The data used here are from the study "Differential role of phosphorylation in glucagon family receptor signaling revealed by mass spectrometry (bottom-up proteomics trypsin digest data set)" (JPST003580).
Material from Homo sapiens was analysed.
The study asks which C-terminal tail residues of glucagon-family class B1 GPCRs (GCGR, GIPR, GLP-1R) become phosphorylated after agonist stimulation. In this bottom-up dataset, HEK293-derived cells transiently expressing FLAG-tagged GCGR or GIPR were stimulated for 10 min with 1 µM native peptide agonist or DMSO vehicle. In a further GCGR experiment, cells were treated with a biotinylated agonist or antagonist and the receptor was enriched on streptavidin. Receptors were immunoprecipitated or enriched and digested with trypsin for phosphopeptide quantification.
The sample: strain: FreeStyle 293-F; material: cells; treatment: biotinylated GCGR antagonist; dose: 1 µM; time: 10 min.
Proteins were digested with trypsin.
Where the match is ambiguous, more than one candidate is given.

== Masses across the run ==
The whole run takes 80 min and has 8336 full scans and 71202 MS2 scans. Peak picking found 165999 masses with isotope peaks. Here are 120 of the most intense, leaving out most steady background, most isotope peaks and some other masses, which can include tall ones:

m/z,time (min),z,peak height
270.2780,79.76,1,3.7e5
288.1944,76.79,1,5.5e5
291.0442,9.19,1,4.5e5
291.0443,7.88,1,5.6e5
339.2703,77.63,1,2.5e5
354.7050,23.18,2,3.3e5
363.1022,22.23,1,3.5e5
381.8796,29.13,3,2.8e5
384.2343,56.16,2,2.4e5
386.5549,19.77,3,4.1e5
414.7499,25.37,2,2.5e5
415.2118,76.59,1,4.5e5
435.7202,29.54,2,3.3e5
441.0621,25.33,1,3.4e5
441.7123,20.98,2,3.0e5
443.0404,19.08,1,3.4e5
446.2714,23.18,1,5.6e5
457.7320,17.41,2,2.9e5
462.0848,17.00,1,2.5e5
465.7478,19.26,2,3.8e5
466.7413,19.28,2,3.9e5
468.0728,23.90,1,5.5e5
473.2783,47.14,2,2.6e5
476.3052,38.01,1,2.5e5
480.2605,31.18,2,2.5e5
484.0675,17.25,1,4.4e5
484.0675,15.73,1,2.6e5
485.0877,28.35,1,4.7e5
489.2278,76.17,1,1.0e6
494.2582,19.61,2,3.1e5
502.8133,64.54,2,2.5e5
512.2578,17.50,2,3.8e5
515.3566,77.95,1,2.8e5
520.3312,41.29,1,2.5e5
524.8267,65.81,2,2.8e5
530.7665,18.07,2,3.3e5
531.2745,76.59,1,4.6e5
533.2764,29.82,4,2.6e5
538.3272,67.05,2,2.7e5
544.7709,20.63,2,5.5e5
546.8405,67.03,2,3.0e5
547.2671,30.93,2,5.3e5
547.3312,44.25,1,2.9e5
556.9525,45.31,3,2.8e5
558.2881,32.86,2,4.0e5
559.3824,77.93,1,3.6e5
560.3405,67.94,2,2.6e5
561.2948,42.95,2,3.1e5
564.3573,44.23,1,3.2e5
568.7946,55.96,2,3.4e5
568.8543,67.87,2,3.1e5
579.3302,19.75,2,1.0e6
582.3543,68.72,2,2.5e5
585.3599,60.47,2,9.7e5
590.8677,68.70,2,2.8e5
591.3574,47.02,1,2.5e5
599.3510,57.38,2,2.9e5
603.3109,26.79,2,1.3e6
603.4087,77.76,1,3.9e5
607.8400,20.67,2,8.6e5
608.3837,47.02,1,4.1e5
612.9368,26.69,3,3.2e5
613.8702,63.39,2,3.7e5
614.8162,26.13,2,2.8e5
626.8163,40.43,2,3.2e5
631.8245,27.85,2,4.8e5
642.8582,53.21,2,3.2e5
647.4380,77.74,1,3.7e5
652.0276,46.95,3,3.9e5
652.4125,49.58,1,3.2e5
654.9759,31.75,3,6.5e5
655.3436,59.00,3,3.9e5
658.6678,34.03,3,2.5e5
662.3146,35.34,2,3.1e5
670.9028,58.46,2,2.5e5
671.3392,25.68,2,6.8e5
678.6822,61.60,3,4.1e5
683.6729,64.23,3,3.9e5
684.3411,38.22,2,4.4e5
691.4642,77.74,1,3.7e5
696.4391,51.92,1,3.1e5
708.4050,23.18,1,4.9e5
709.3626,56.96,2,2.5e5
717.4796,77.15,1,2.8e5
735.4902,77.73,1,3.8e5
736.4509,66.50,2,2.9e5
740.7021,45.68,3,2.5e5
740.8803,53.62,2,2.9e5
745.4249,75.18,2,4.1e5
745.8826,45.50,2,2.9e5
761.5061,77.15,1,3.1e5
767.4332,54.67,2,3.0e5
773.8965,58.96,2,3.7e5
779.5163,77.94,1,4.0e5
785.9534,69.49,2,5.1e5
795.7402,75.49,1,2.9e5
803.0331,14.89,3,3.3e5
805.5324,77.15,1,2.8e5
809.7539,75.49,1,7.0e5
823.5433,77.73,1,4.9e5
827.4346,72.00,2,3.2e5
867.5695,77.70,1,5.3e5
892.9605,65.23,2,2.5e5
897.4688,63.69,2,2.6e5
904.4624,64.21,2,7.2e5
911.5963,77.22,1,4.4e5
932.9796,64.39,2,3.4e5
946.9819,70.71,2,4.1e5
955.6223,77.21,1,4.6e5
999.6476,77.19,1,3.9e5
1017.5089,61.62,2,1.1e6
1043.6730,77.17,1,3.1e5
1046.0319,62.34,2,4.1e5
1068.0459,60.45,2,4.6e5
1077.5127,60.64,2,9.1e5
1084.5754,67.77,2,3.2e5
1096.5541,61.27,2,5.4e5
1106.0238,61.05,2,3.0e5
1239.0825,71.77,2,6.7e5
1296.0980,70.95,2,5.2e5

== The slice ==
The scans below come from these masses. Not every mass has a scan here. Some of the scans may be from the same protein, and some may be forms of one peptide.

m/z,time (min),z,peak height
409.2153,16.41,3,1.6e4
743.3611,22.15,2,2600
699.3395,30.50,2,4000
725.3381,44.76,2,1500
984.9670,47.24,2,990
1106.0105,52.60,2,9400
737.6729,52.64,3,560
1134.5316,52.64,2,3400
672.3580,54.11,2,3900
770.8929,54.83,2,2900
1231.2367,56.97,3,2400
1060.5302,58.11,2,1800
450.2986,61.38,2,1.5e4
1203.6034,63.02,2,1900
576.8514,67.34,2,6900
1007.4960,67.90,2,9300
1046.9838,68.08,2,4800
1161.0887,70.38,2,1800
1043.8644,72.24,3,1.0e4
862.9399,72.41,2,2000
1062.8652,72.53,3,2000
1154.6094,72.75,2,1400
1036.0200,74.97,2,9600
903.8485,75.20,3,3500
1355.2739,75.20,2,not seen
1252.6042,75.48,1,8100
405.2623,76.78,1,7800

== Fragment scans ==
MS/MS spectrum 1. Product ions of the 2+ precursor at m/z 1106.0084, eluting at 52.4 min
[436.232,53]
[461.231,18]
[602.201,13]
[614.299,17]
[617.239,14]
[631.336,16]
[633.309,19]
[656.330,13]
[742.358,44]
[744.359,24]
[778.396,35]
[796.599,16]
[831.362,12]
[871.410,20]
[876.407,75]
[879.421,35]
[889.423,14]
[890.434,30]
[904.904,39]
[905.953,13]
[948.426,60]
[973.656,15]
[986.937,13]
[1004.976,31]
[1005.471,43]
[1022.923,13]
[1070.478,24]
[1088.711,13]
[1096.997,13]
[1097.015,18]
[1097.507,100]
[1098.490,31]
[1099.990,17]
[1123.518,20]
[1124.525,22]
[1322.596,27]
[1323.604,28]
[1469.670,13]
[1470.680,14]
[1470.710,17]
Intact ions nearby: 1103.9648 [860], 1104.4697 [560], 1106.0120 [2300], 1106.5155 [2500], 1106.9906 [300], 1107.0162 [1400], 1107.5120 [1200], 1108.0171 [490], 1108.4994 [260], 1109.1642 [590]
What each peak is:
436.232 → y_3
614.299 → b_7
742.358 → b_8
778.396 → y_6
871.410 → b_9-H2O
876.407 → y_15++
879.421 → y_7
889.423 → b_9
904.904 → y_16++
948.426 → y_17++
1004.976 → y_18++
1005.471 → y_18++ 13C
1070.478 → y_19++
1096.997 → prec-H2O++
1097.507 → prec-NH3++
1322.596 → y_11
1323.604 → y_11 13C
1469.670 → y_12
1470.680 → y_12 13C
Proposed sequence: AMLSGPGQFAENETNEVNFR - 99%

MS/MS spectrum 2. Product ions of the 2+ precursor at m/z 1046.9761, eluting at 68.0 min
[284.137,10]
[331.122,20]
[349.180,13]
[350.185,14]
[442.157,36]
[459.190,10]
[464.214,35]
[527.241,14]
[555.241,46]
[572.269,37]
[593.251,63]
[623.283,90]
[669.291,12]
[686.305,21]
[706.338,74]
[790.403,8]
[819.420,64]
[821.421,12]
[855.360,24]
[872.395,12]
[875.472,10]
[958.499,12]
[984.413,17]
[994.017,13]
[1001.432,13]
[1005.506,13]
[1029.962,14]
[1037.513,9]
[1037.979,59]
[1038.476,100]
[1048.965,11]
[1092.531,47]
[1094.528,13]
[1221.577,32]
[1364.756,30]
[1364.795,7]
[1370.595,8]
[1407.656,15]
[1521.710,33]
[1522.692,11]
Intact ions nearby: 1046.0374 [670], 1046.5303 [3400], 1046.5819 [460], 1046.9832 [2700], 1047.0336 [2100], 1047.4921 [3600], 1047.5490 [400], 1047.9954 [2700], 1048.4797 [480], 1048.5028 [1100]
What each peak is:
331.122 → b_3
349.180 → y_3
442.157 → b_4-NH3
459.190 → b_4
464.214 → y_4
555.241 → b_5-NH3
572.269 → b_5
593.251 → y_5
669.291 → b_6-NH3
686.305 → b_6
706.338 → y_6
819.420 → y_7
855.360 → b_7-NH3
872.395 → b_7
984.413 → b_8-NH3
1001.432 → b_8
1005.506 → y_8
1037.979 → prec-H2O++
1038.476 → prec-NH3++
1092.531 → y_9
1221.577 → y_10
1370.595 → b_11-NH3
1407.656 → y_11
1521.710 → y_12
Proposed sequence: QSDQINWESWLLEDSSR - 99%

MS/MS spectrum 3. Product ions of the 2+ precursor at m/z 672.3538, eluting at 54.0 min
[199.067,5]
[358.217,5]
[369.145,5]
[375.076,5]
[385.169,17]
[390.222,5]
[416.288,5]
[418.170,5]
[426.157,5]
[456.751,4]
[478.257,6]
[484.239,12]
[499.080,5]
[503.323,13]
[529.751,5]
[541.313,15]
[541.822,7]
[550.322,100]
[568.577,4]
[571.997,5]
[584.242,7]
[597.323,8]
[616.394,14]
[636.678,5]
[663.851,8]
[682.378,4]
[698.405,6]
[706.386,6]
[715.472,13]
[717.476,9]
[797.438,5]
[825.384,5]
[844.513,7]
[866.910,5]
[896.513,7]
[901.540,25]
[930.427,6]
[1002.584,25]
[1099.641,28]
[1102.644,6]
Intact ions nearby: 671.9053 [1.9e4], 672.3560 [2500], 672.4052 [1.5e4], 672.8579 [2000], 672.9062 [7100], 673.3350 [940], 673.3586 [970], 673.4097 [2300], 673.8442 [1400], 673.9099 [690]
What each peak is:
416.288 → y_4
484.239 → int. PTGEV
503.323 → y_5
541.313 → y_11-H2O++
550.322 → y_11++
597.323 → int. PTGEVL
616.394 → y_6
663.851 → prec-NH3++
715.472 → y_7
844.513 → y_8
901.540 → y_9
1002.584 → y_10
1099.641 → y_11
Proposed sequence: DEPTGEVLSLVGK - 99%

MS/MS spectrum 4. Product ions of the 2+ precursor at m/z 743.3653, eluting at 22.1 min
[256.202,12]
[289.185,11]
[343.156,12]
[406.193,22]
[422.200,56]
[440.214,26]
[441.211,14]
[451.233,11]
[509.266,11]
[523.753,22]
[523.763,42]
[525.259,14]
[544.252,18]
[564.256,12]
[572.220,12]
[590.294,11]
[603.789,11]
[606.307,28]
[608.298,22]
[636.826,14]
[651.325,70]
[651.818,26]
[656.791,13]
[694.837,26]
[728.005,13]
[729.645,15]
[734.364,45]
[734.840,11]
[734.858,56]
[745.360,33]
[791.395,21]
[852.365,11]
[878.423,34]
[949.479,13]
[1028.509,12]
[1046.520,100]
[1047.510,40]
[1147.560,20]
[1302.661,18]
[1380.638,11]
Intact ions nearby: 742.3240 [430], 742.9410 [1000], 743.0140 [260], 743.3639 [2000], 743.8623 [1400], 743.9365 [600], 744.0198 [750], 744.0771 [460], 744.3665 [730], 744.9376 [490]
What each peak is:
406.193 → y_4
422.200 → b_5-H2O
440.214 → b_5
441.211 → int. PASGQ
523.763 → y_11++
590.294 → b_7-H2O
606.307 → y_6
608.298 → b_7
651.325 → y_14++
694.837 → y_15++
734.364 → y_7
734.858 → prec-NH3++
791.395 → y_8
878.423 → y_9
1028.509 → y_11-H2O
1046.520 → y_11
1147.560 → y_12
Proposed sequence: PSGPTPASGQLSSGDK - 99%

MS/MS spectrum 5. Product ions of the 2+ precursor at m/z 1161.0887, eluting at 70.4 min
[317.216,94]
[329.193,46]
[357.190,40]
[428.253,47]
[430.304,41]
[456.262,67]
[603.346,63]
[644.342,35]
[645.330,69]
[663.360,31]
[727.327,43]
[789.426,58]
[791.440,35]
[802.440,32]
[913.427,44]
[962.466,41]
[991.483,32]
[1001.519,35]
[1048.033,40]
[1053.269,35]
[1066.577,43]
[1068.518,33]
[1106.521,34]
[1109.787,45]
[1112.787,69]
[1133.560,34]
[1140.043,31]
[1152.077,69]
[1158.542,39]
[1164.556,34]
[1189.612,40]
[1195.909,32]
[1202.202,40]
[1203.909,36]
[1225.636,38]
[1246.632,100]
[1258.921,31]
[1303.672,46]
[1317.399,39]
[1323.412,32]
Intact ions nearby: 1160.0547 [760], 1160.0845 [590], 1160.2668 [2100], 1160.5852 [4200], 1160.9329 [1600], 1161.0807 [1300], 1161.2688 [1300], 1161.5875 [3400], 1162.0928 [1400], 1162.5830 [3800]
What each peak is:
317.216 → y_3
428.253 → b_4
430.304 → y_4
644.342 → b_6-H2O
645.330 → b_6-NH3
802.440 → y_7
962.466 → y_8
1001.519 → b_9-NH3
1133.560 → b_10
1152.077 → prec-H2O++
1246.632 → b_11
1303.672 → y_11
Proposed sequence: LNLSSFNELDILC(cam)NEEILGK - 90%

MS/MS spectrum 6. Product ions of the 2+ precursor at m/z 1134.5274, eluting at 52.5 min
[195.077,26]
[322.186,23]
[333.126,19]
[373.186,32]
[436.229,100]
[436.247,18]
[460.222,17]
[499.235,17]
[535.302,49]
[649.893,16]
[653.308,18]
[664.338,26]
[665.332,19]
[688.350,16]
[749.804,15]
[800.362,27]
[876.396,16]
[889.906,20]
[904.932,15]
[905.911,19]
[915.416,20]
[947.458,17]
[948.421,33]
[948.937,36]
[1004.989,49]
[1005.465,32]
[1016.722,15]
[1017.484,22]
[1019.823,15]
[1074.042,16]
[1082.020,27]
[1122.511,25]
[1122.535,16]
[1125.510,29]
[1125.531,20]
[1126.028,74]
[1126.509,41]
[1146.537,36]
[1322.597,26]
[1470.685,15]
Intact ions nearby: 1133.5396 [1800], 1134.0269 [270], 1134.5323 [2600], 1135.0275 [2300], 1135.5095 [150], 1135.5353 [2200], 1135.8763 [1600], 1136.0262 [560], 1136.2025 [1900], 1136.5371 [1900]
Relative to scan 1, this peptide measures about 57.04 Da heavier. The peaks in common include scan 1's y_3, y_11, y_15++, y_17++ and y_18++.
What each peak is:
322.186 → y_2
373.186 → b_3
436.229 → y_3
460.222 → b_4
499.235 → b_5-H2O
535.302 → y_4
653.308 → b_7-H2O
664.338 → y_5
876.396 → y_15++
948.421 → y_17++
1004.989 → y_18++
1017.484 → b_10
1122.511 → y_9
1125.510 → prec-H2O++
1126.028 → prec-NH3++
1146.537 → b_11
1322.597 → y_11
Proposed sequence: (cam)-AMLSGPGQFAENETNEVNFR - 75%

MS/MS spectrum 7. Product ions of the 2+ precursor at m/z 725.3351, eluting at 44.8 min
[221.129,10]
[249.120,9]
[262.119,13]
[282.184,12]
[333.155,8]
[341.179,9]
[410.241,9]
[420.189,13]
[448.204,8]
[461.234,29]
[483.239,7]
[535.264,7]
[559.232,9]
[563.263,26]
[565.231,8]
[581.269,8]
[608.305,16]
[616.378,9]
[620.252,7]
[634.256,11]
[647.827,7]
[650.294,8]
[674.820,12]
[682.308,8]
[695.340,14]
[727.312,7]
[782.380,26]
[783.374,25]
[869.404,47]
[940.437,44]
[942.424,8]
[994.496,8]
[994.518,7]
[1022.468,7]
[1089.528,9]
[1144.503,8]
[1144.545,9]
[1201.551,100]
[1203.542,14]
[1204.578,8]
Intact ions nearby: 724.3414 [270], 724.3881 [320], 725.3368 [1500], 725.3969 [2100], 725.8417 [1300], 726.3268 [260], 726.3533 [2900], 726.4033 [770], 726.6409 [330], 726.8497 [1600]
What each peak is:
221.129 → a_2
249.120 → b_2
262.119 → int. FGG
333.155 → int. GGFA
461.234 → y_4
563.263 → b_6-H2O
581.269 → b_6
608.305 → y_5
650.294 → b_7-H2O
674.820 → y_13++
695.340 → y_6
782.380 → y_7
869.404 → y_8
940.437 → y_9
1144.545 → y_11
1201.551 → y_12
Proposed sequence: TFGGFASSSFGEQK - 99%

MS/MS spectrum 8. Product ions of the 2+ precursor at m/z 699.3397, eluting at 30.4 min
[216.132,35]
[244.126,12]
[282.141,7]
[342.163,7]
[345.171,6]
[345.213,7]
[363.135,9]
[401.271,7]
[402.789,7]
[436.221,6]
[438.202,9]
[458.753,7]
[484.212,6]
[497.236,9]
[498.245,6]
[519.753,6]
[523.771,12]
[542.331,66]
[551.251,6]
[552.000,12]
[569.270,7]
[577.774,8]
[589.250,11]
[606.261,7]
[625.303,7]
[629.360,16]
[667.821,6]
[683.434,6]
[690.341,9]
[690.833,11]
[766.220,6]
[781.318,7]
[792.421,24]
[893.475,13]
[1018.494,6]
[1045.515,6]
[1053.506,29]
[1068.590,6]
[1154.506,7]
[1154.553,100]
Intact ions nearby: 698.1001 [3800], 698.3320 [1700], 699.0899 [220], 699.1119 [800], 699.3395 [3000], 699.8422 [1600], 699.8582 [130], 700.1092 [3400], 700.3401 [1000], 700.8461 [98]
What each peak is:
216.132 → a_2
244.126 → b_2
345.171 → b_3
363.135 → int. TC(cam)T
542.331 → y_5
569.270 → y_10-NH3++
577.774 → y_10++
606.261 → b_5
629.360 → y_6
690.341 → prec-H2O++
690.833 → prec-NH3++
792.421 → y_7
893.475 → y_8
1053.506 → y_9
1154.553 → y_10
Proposed sequence: (cam)-SVTC(cam)TYSPALNK - 65%

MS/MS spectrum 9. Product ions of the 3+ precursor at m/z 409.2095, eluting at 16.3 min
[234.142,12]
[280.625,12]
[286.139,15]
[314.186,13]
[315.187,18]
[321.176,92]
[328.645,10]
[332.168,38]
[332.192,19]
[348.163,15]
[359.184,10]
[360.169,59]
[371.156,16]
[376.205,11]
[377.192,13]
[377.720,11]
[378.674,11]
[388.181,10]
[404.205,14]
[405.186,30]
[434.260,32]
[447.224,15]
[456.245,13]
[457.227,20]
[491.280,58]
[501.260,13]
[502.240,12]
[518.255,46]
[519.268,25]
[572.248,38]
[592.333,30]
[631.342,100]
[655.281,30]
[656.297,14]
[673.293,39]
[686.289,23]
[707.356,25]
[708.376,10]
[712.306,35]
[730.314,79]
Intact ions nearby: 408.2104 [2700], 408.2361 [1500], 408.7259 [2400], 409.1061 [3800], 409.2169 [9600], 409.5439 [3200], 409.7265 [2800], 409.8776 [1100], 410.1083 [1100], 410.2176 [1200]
What each peak is:
234.142 → y_2
321.176 → y_3
371.156 → int. PDTG
404.205 → b_3-H2O
405.186 → b_3-NH3
434.260 → y_4
491.280 → y_5
501.260 → b_4-H2O
502.240 → b_4-NH3
519.268 → b_4
592.333 → y_6
707.356 → y_7
Proposed sequence: QVH(cam)PDTGISSK - 45% or (cam)-QVHPDTGISSK - 20%
The peaks do not settle the modification site.

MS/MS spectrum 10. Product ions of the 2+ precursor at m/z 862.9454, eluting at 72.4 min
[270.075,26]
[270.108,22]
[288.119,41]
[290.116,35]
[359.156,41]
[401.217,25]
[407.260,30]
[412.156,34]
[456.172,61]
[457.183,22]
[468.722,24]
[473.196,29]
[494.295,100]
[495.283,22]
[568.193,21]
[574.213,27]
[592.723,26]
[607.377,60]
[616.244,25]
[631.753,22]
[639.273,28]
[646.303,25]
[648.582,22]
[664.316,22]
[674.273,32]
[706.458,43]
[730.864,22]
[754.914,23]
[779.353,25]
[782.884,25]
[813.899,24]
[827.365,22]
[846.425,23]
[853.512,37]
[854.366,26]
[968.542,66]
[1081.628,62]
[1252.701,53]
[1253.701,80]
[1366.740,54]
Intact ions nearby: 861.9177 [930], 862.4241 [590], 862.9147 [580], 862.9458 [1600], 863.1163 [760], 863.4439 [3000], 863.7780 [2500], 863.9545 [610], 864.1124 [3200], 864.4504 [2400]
What each peak is:
270.108 → b_3-H2O
288.119 → b_3
359.156 → b_4
407.260 → y_3
456.172 → b_5-NH3
473.196 → b_5
494.295 → y_4
607.377 → y_5
706.458 → y_6
754.914 → y_14++
853.512 → y_7
854.366 → b_9-H2O
968.542 → y_8
1081.628 → y_9
1252.701 → y_11
1253.701 → y_11 13C
1366.740 → y_12
Proposed sequence: SEAANGNLDFVLSFLK - 99%

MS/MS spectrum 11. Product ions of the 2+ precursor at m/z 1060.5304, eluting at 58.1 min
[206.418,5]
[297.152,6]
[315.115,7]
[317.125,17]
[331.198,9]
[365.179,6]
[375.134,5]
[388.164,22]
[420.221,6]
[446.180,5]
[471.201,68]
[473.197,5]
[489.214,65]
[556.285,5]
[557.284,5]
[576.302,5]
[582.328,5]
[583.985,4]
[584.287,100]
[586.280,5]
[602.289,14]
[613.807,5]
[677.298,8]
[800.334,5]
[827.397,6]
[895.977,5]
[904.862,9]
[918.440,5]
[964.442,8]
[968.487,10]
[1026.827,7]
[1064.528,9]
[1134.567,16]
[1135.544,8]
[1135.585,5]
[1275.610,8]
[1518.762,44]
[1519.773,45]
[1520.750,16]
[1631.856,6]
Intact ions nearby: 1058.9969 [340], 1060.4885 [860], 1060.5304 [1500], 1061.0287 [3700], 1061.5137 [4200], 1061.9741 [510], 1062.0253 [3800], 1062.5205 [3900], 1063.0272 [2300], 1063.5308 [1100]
What each peak is:
317.125 → b_2
331.198 → y_3
388.164 → b_3
471.201 → b_4-H2O
489.214 → b_4
584.287 → b_5-H2O
602.289 → b_5
677.298 → y_5
964.442 → y_8
968.487 → b_9-H2O
1134.567 → y_10
1518.762 → y_14
1519.773 → y_14 13C
1631.856 → y_15
Proposed sequence: (cam)-VC(cam)ATLPSTVAVTSVC(cam)WSPK - 40%

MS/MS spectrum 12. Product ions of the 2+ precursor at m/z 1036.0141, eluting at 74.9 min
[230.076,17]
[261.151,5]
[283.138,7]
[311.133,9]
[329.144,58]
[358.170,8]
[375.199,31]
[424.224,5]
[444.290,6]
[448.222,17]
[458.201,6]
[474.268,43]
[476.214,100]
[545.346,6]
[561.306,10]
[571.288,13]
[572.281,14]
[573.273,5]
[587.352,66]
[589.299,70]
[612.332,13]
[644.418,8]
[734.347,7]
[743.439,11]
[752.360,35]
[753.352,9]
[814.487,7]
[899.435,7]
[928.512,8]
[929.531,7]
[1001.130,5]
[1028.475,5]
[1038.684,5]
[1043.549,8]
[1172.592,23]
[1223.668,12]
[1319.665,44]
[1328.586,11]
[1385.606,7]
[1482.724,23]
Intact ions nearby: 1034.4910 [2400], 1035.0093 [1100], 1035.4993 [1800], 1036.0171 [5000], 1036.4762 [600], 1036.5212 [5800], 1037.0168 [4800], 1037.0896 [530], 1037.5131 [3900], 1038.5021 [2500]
What each peak is:
230.076 → b_2
261.151 → y_2
311.133 → b_3-H2O
329.144 → b_3
358.170 → y_3-NH3
375.199 → y_3
424.224 → int. FLY
448.222 → a_4
458.201 → b_4-H2O
474.268 → y_4
476.214 → b_4
561.306 → a_5
571.288 → b_5-H2O
587.352 → y_5
589.299 → b_5
734.347 → b_6-H2O
743.439 → y_7
752.360 → b_6
814.487 → y_8
899.435 → b_7
928.512 → y_9
1028.475 → b_8
1043.549 → y_10
1172.592 → y_11
1319.665 → y_12
1328.586 → b_11
1385.606 → b_12
1482.724 → y_13
Proposed sequence: (cam)-DGVFLYFEDNAGVIVNNK - 65% or D(cam)GVFLYFEDNAGVIVNNK - 5%
The peaks do not settle the modification site.

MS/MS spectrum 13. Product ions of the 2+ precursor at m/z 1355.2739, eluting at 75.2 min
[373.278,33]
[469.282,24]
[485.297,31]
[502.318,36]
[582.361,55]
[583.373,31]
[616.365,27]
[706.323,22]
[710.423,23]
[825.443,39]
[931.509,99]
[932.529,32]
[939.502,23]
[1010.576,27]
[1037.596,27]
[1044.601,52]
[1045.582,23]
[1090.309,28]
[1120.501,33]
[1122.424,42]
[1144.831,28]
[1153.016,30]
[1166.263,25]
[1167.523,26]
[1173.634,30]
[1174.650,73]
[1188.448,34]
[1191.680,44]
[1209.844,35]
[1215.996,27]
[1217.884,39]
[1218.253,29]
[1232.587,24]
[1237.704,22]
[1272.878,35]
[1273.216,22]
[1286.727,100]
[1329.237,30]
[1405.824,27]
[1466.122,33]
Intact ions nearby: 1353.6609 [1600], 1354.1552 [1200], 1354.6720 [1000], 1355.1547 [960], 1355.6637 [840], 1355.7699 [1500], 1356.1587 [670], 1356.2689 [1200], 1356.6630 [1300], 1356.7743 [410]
What each peak is:
373.278 → y_3
485.297 → y_4-NH3
502.318 → y_4
582.361 → b_5
616.365 → y_5
710.423 → b_6
825.443 → b_7
931.509 → y_8
1044.601 → y_9
1173.634 → y_10
1191.680 → b_11-H2O
1286.727 → y_11
1405.824 → b_13-H2O
Proposed sequence: IQQLVQDIASLTLLEISDLNELLK - 90%

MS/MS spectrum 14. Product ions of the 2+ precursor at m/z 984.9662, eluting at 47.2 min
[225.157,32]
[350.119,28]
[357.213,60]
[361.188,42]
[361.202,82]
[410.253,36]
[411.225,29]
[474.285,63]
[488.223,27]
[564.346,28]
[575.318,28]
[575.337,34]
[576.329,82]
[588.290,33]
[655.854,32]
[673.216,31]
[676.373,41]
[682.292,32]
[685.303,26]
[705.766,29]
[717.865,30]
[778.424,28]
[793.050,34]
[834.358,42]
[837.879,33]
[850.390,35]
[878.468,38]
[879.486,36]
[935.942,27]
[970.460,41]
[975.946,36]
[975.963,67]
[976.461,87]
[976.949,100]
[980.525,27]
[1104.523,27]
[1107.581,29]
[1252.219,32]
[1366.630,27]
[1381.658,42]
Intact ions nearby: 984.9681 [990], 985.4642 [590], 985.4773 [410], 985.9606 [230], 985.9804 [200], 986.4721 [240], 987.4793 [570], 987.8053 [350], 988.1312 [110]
What each peak is:
357.213 → b_4
361.202 → y_2
474.285 → y_3
575.337 → y_4
588.290 → b_6
676.373 → y_5
685.303 → b_7-NH3
850.390 → y_14++
878.468 → y_7
975.963 → prec-H2O++
976.461 → prec-NH3++
1107.581 → y_9
1381.658 → y_11
Proposed sequence: VGLSC(cam)ANC(cam)QTTTTTLWR - 99%

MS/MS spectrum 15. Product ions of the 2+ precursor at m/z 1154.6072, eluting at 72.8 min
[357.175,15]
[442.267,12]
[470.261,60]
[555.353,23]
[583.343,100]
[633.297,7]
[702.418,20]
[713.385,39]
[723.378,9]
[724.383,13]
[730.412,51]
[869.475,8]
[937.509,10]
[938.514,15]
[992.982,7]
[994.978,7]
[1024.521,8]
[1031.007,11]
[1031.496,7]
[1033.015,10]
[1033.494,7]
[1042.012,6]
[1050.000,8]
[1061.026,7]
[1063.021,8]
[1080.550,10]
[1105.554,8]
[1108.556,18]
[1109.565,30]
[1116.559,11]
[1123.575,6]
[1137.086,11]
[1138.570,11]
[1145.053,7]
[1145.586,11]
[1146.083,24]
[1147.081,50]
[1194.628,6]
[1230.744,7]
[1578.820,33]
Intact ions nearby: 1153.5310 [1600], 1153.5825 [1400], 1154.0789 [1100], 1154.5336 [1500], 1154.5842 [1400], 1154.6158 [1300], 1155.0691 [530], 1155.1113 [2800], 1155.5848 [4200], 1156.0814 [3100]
What each peak is:
357.175 → b_3
442.267 → a_4
470.261 → b_4
555.353 → a_5
583.343 → b_5
702.418 → a_6
723.378 → y_7
730.412 → b_6
937.509 → y_9
1105.554 → y_11-H2O
1123.575 → y_11
1578.820 → y_16
Proposed sequence: (cam)-LGELLFPSSLAGETLGSFSGLR - 40%

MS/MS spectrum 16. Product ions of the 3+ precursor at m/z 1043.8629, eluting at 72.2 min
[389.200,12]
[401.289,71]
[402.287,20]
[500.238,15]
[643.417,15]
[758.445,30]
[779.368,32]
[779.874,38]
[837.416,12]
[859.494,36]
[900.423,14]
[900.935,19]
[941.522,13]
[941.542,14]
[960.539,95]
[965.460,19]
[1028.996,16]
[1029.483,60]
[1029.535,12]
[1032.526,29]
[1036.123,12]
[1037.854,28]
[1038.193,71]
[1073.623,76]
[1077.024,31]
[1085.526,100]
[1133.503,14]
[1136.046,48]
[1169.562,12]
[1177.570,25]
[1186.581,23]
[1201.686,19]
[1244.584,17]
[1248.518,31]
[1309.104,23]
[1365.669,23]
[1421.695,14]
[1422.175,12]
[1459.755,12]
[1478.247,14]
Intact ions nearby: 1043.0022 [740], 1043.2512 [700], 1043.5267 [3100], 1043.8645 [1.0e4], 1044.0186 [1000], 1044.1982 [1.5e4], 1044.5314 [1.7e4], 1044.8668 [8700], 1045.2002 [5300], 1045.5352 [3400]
What each peak is:
401.289 → y_3
500.238 → int. LEEQ
643.417 → y_5
758.445 → y_6
779.368 → b_13++
779.874 → b_13++ 13C
859.494 → y_7
900.423 → b_15++
941.522 → y_16++
960.539 → y_8
1028.996 → b_17++
1037.854 → prec-H2O+++
1038.193 → prec-NH3+++
1073.623 → y_9
1077.024 → b_18-NH3++
1085.526 → b_18++
1133.503 → b_9
1136.046 → b_19++
1177.570 → b_20-H2O++
1186.581 → b_20++
1201.686 → y_10
1248.518 → b_10
1421.695 → b_24++
1459.755 → y_12
1478.247 → b_25++
Proposed sequence: SSRPEFDWQDPLVLEEQLTTDEILIR - 99%

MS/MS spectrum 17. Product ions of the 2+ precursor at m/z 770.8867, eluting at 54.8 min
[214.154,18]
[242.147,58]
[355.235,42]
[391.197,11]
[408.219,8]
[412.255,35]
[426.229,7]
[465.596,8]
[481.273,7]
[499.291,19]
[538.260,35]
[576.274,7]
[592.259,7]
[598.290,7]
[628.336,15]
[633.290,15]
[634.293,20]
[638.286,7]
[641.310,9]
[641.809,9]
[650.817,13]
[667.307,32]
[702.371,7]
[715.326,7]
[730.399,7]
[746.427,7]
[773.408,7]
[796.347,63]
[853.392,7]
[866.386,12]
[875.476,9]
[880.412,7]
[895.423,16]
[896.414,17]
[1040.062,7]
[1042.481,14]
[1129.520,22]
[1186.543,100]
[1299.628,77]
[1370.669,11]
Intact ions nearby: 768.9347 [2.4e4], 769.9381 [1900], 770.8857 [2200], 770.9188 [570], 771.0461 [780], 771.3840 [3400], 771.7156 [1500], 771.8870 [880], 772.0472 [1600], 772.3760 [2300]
What each peak is:
214.154 → a_2
242.147 → b_2
355.235 → b_3
391.197 → int. GSFV
412.255 → b_4
481.273 → b_5-H2O
499.291 → b_5
538.260 → y_4
628.336 → b_6-H2O
641.310 → y_11-H2O++
641.809 → y_11-NH3++
667.307 → y_5
796.347 → y_6
895.423 → y_7
1042.481 → y_8
1129.520 → y_9
1186.543 → y_10
1299.628 → y_11
1370.669 → y_12
Proposed sequence: (cam)-LALGSFVEEYNNK - 90%

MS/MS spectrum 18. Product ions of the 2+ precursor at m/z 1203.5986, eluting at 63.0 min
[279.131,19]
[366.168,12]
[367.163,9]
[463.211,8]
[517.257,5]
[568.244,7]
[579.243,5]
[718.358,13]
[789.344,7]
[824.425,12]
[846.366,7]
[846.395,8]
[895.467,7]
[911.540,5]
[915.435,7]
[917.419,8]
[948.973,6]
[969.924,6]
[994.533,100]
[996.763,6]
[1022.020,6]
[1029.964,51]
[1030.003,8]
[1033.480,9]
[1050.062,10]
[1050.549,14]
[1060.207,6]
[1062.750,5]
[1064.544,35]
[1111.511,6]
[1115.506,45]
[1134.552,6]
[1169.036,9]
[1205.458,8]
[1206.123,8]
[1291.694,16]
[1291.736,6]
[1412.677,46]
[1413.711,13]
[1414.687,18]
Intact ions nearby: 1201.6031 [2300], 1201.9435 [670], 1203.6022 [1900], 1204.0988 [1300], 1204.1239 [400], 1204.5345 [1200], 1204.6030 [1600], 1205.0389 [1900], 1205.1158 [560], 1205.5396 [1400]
What each peak is:
279.131 → y_2
366.168 → y_3
789.344 → y_6
824.425 → b_9
846.366 → y_7
895.467 → b_10
917.419 → y_8
994.533 → b_11
1064.544 → b_22++
1115.506 → y_10
1291.694 → b_14
1412.677 → y_13
Proposed sequence: SHLSTAGGLAVPSLPTAGPYYSPY - 90%

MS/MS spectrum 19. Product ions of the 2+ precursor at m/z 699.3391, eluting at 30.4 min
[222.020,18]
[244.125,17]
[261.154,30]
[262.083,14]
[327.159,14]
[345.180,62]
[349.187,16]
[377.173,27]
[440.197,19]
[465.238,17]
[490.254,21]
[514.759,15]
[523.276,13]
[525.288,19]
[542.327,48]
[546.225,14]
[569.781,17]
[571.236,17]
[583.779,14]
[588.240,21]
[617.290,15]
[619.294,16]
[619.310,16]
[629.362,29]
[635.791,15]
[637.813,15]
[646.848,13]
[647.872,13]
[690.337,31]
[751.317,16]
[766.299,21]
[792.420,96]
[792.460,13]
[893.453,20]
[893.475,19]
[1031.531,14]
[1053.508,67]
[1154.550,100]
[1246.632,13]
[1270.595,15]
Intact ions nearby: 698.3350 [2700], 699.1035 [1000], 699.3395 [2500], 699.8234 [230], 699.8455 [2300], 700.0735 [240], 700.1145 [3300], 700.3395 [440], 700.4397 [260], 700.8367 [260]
What each peak is:
244.125 → b_2
261.154 → y_2
262.083 → int. TC(cam)
345.180 → b_3
542.327 → y_5
588.240 → b_5-H2O
629.362 → y_6
690.337 → prec-H2O++
751.317 → b_6-H2O
792.420 → y_7
893.475 → y_8
1053.508 → y_9
1154.550 → y_10
Proposed sequence: (cam)-SVTC(cam)TYSPALNK - 70%

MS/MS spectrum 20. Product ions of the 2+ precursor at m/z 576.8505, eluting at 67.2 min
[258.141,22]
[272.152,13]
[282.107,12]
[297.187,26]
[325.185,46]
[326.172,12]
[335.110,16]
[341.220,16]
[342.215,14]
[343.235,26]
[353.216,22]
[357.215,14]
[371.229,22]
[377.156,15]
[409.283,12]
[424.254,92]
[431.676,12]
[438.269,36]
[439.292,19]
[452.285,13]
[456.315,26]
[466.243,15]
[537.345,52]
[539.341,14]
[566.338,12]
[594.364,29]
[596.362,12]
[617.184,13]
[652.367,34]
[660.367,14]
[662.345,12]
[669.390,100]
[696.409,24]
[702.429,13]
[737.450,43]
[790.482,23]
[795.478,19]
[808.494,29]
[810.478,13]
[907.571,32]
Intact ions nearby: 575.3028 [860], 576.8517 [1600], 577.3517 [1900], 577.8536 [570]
What each peak is:
325.185 → int. PVGA
341.220 → int. GAVI
343.235 → a_4
353.216 → b_4-H2O
371.229 → b_4
424.254 → int. PVGAV
652.367 → y_7-NH3
669.390 → y_7
737.450 → b_8
790.482 → b_9-H2O
808.494 → b_9
907.571 → b_10
Proposed sequence: ISLGLPVGAVIN - 75%

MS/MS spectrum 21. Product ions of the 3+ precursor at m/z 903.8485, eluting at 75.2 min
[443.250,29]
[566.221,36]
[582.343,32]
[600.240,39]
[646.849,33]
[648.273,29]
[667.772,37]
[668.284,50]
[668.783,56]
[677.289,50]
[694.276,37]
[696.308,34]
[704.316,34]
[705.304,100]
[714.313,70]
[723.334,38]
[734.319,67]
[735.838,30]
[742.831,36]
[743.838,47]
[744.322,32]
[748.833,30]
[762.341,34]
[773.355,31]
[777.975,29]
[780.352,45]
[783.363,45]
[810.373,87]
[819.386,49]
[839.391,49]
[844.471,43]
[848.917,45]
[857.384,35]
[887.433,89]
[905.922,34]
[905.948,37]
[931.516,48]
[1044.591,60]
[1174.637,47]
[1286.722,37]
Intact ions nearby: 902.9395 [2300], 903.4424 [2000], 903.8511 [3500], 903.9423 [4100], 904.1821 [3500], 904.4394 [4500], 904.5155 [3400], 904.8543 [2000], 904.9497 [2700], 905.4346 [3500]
Same neutral mass as scan 13, at another charge and at about the same time. Shared peaks include that scan's y_8, y_9 and y_11.
What each peak is:
844.471 → y_7
931.516 → y_8
1044.591 → y_9
1286.722 → y_11
Proposed sequence: IQQLVQDIASLTLLEISDLNELLK - 60%

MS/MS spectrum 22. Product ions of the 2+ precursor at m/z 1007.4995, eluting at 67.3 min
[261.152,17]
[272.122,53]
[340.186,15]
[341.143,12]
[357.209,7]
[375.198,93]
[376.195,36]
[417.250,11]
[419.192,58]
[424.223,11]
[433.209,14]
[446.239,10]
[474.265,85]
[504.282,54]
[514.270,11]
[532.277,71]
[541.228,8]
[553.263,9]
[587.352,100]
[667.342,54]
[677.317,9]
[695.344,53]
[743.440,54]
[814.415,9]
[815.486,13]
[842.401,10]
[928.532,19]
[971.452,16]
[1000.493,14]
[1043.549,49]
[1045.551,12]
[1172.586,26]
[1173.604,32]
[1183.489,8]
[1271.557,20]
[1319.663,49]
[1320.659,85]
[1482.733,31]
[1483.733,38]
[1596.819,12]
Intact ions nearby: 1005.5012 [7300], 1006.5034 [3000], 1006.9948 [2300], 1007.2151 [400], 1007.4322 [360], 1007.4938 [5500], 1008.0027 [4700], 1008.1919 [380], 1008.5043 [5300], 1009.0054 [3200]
What each peak is:
261.152 → y_2
272.122 → b_3
375.198 → y_3
417.250 → int. GVFL
419.192 → b_4
424.223 → int. FLY
474.265 → y_4
504.282 → a_5
514.270 → b_5-H2O
532.277 → b_5
553.263 → int. LYFE
587.352 → y_5
667.342 → a_6
677.317 → b_6-H2O
695.344 → b_6
743.440 → y_7
814.415 → a_7
842.401 → b_7
928.532 → y_9
971.452 → b_8
1043.549 → y_10
1172.586 → y_11
1183.489 → b_10-NH3
1271.557 → b_11
1319.663 → y_12
1482.733 → y_13
1483.733 → y_13 13C
Proposed sequence: DGVFLYFEDNAGVIVNNK - 99%

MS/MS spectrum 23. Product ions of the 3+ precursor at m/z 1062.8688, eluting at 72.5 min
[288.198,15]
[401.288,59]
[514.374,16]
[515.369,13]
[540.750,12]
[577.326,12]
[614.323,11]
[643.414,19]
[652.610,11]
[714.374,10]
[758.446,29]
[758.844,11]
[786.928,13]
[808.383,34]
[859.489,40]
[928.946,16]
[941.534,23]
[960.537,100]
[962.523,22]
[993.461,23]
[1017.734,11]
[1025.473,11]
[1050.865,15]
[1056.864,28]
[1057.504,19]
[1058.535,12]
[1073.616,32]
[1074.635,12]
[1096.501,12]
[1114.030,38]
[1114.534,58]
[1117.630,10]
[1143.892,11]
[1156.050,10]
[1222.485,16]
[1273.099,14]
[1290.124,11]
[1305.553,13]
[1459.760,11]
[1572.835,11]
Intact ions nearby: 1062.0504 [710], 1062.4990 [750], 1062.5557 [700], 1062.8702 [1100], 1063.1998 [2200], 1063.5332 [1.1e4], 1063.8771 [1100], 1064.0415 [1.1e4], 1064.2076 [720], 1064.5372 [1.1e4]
Compared with scan 16, the neutral mass is about 57.02 Da heavier. Recurring here: scan 16's y_3, y_5, y_6, y_7, y_8, y_9, y_12 and y_16++. Moved by the same mass, divided by the ion's charge: that scan's b_10 to 1305.553, b_15++ to 928.946, b_17++ to 1057.504, b_18++ to 1114.030.
What each peak is:
288.198 → y_2
401.288 → y_3
514.374 → y_4
643.414 → y_5
758.446 → y_6
786.928 → y_13++
859.489 → y_7
928.946 → b_15++
941.534 → y_16++
960.537 → y_8
993.461 → b_16++
1056.864 → prec-H2O+++
1057.504 → b_17++
1073.616 → y_9
1114.030 → b_18++
1114.534 → b_18++ 13C
1156.050 → b_19-NH3++
1305.553 → b_10
1459.760 → y_12
1572.835 → y_13
Proposed sequence: (cam)-SSRPEFDWQDPLVLEEQLTTDEILIR - 55% or SSRPEFDWQD(cam)PLVLEEQLTTDEILIR - 5% or SSRPEFD(cam)WQDPLVLEEQLTTDEILIR - 5% or SSRPE(cam)FDWQDPLVLEEQLTTDEILIR - 5%
The peaks do not settle the modification site.

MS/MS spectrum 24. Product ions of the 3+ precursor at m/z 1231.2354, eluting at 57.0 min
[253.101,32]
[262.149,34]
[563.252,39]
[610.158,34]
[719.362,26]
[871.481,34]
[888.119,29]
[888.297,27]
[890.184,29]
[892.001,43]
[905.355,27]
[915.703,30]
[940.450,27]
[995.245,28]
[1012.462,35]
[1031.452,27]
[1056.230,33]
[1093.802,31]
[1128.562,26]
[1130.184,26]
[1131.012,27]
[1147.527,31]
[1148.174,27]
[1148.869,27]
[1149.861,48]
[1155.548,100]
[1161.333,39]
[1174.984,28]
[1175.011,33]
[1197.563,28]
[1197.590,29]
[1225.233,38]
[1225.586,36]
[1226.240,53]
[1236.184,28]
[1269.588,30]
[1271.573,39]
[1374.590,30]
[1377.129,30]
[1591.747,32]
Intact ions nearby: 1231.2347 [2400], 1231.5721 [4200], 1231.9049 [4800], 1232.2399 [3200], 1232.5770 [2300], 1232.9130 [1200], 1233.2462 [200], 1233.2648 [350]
What each peak is:
563.252 → b_6-H2O
940.450 → y_9
1131.012 → y_24++
1155.548 → y_11
1175.011 → b_25-H2O++
1225.233 → prec-H2O+++
1591.747 → y_33++
Proposed sequence: TFGGFASSSFGEQKPTGTFSSGGGSVASQGFGFSSPNK - 60%

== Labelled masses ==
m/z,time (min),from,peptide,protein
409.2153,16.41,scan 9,QVH(cam)PDTGISSK (only a guess),"H2BC5 (or a close relative), if the peptide is right"
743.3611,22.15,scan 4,PSGPTPASGQLSSGDK,NUP214
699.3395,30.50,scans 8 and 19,(cam)-SVTC(cam)TYSPALNK (uncertain),"TP53, if the peptide is right"
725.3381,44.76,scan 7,TFGGFASSSFGEQK,NUP214
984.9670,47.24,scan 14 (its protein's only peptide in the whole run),VGLSC(cam)ANC(cam)QTTTTTLWR,GATA4 (rests on one peptide)
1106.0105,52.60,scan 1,AMLSGPGQFAENETNEVNFR,ELOC
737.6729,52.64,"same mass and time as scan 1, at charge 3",AMLSGPGQFAENETNEVNFR,ELOC
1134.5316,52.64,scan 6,(cam)-AMLSGPGQFAENETNEVNFR (uncertain),"ELOC, if the peptide is right"
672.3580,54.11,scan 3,DEPTGEVLSLVGK,SNRNP200
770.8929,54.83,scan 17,(cam)-LALGSFVEEYNNK,DCAF7
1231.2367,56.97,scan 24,TFGGFASSSFGEQKPTGTFSSGGGSVASQGFGFSSPNK (uncertain),"NUP214, if the peptide is right"
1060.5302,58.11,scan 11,(cam)-VC(cam)ATLPSTVAVTSVC(cam)WSPK (only a guess),"NUP214, if the peptide is right"
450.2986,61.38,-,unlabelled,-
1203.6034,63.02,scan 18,SHLSTAGGLAVPSLPTAGPYYSPY,ZNF703
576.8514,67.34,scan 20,ISLGLPVGAVIN (uncertain),"RPL23, if the peptide is right"
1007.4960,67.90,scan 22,DGVFLYFEDNAGVIVNNK,RPL23
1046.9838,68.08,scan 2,QSDQINWESWLLEDSSR,NUP214
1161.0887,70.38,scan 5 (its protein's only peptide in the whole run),LNLSSFNELDILC(cam)NEEILGK,PCGF3 (rests on one peptide)
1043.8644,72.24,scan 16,SSRPEFDWQDPLVLEEQLTTDEILIR,GCDH
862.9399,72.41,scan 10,SEAANGNLDFVLSFLK,LRPPRC
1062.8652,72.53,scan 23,(cam)-SSRPEFDWQDPLVLEEQLTTDEILIR (uncertain),"GCDH, if the peptide is right"
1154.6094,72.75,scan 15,(cam)-LGELLFPSSLAGETLGSFSGLR (only a guess),"NUP214, if the peptide is right"
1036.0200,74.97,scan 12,(cam)-DGVFLYFEDNAGVIVNNK (uncertain),"RPL23, if the peptide is right"
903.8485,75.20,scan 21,IQQLVQDIASLTLLEISDLNELLK (uncertain),"MRPL12, if the peptide is right"
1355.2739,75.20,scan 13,IQQLVQDIASLTLLEISDLNELLK,MRPL12
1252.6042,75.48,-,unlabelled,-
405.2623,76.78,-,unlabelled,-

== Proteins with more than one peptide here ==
- Scans 2, 4 and 7: 3 peptides of Nuclear pore complex protein Nup214 (NUP214, P35658). These scans cover residues 332-348, 1174-1189 and 1929-1942 of its 2090 residues. Scans 11, 15 and 24 may belong here too.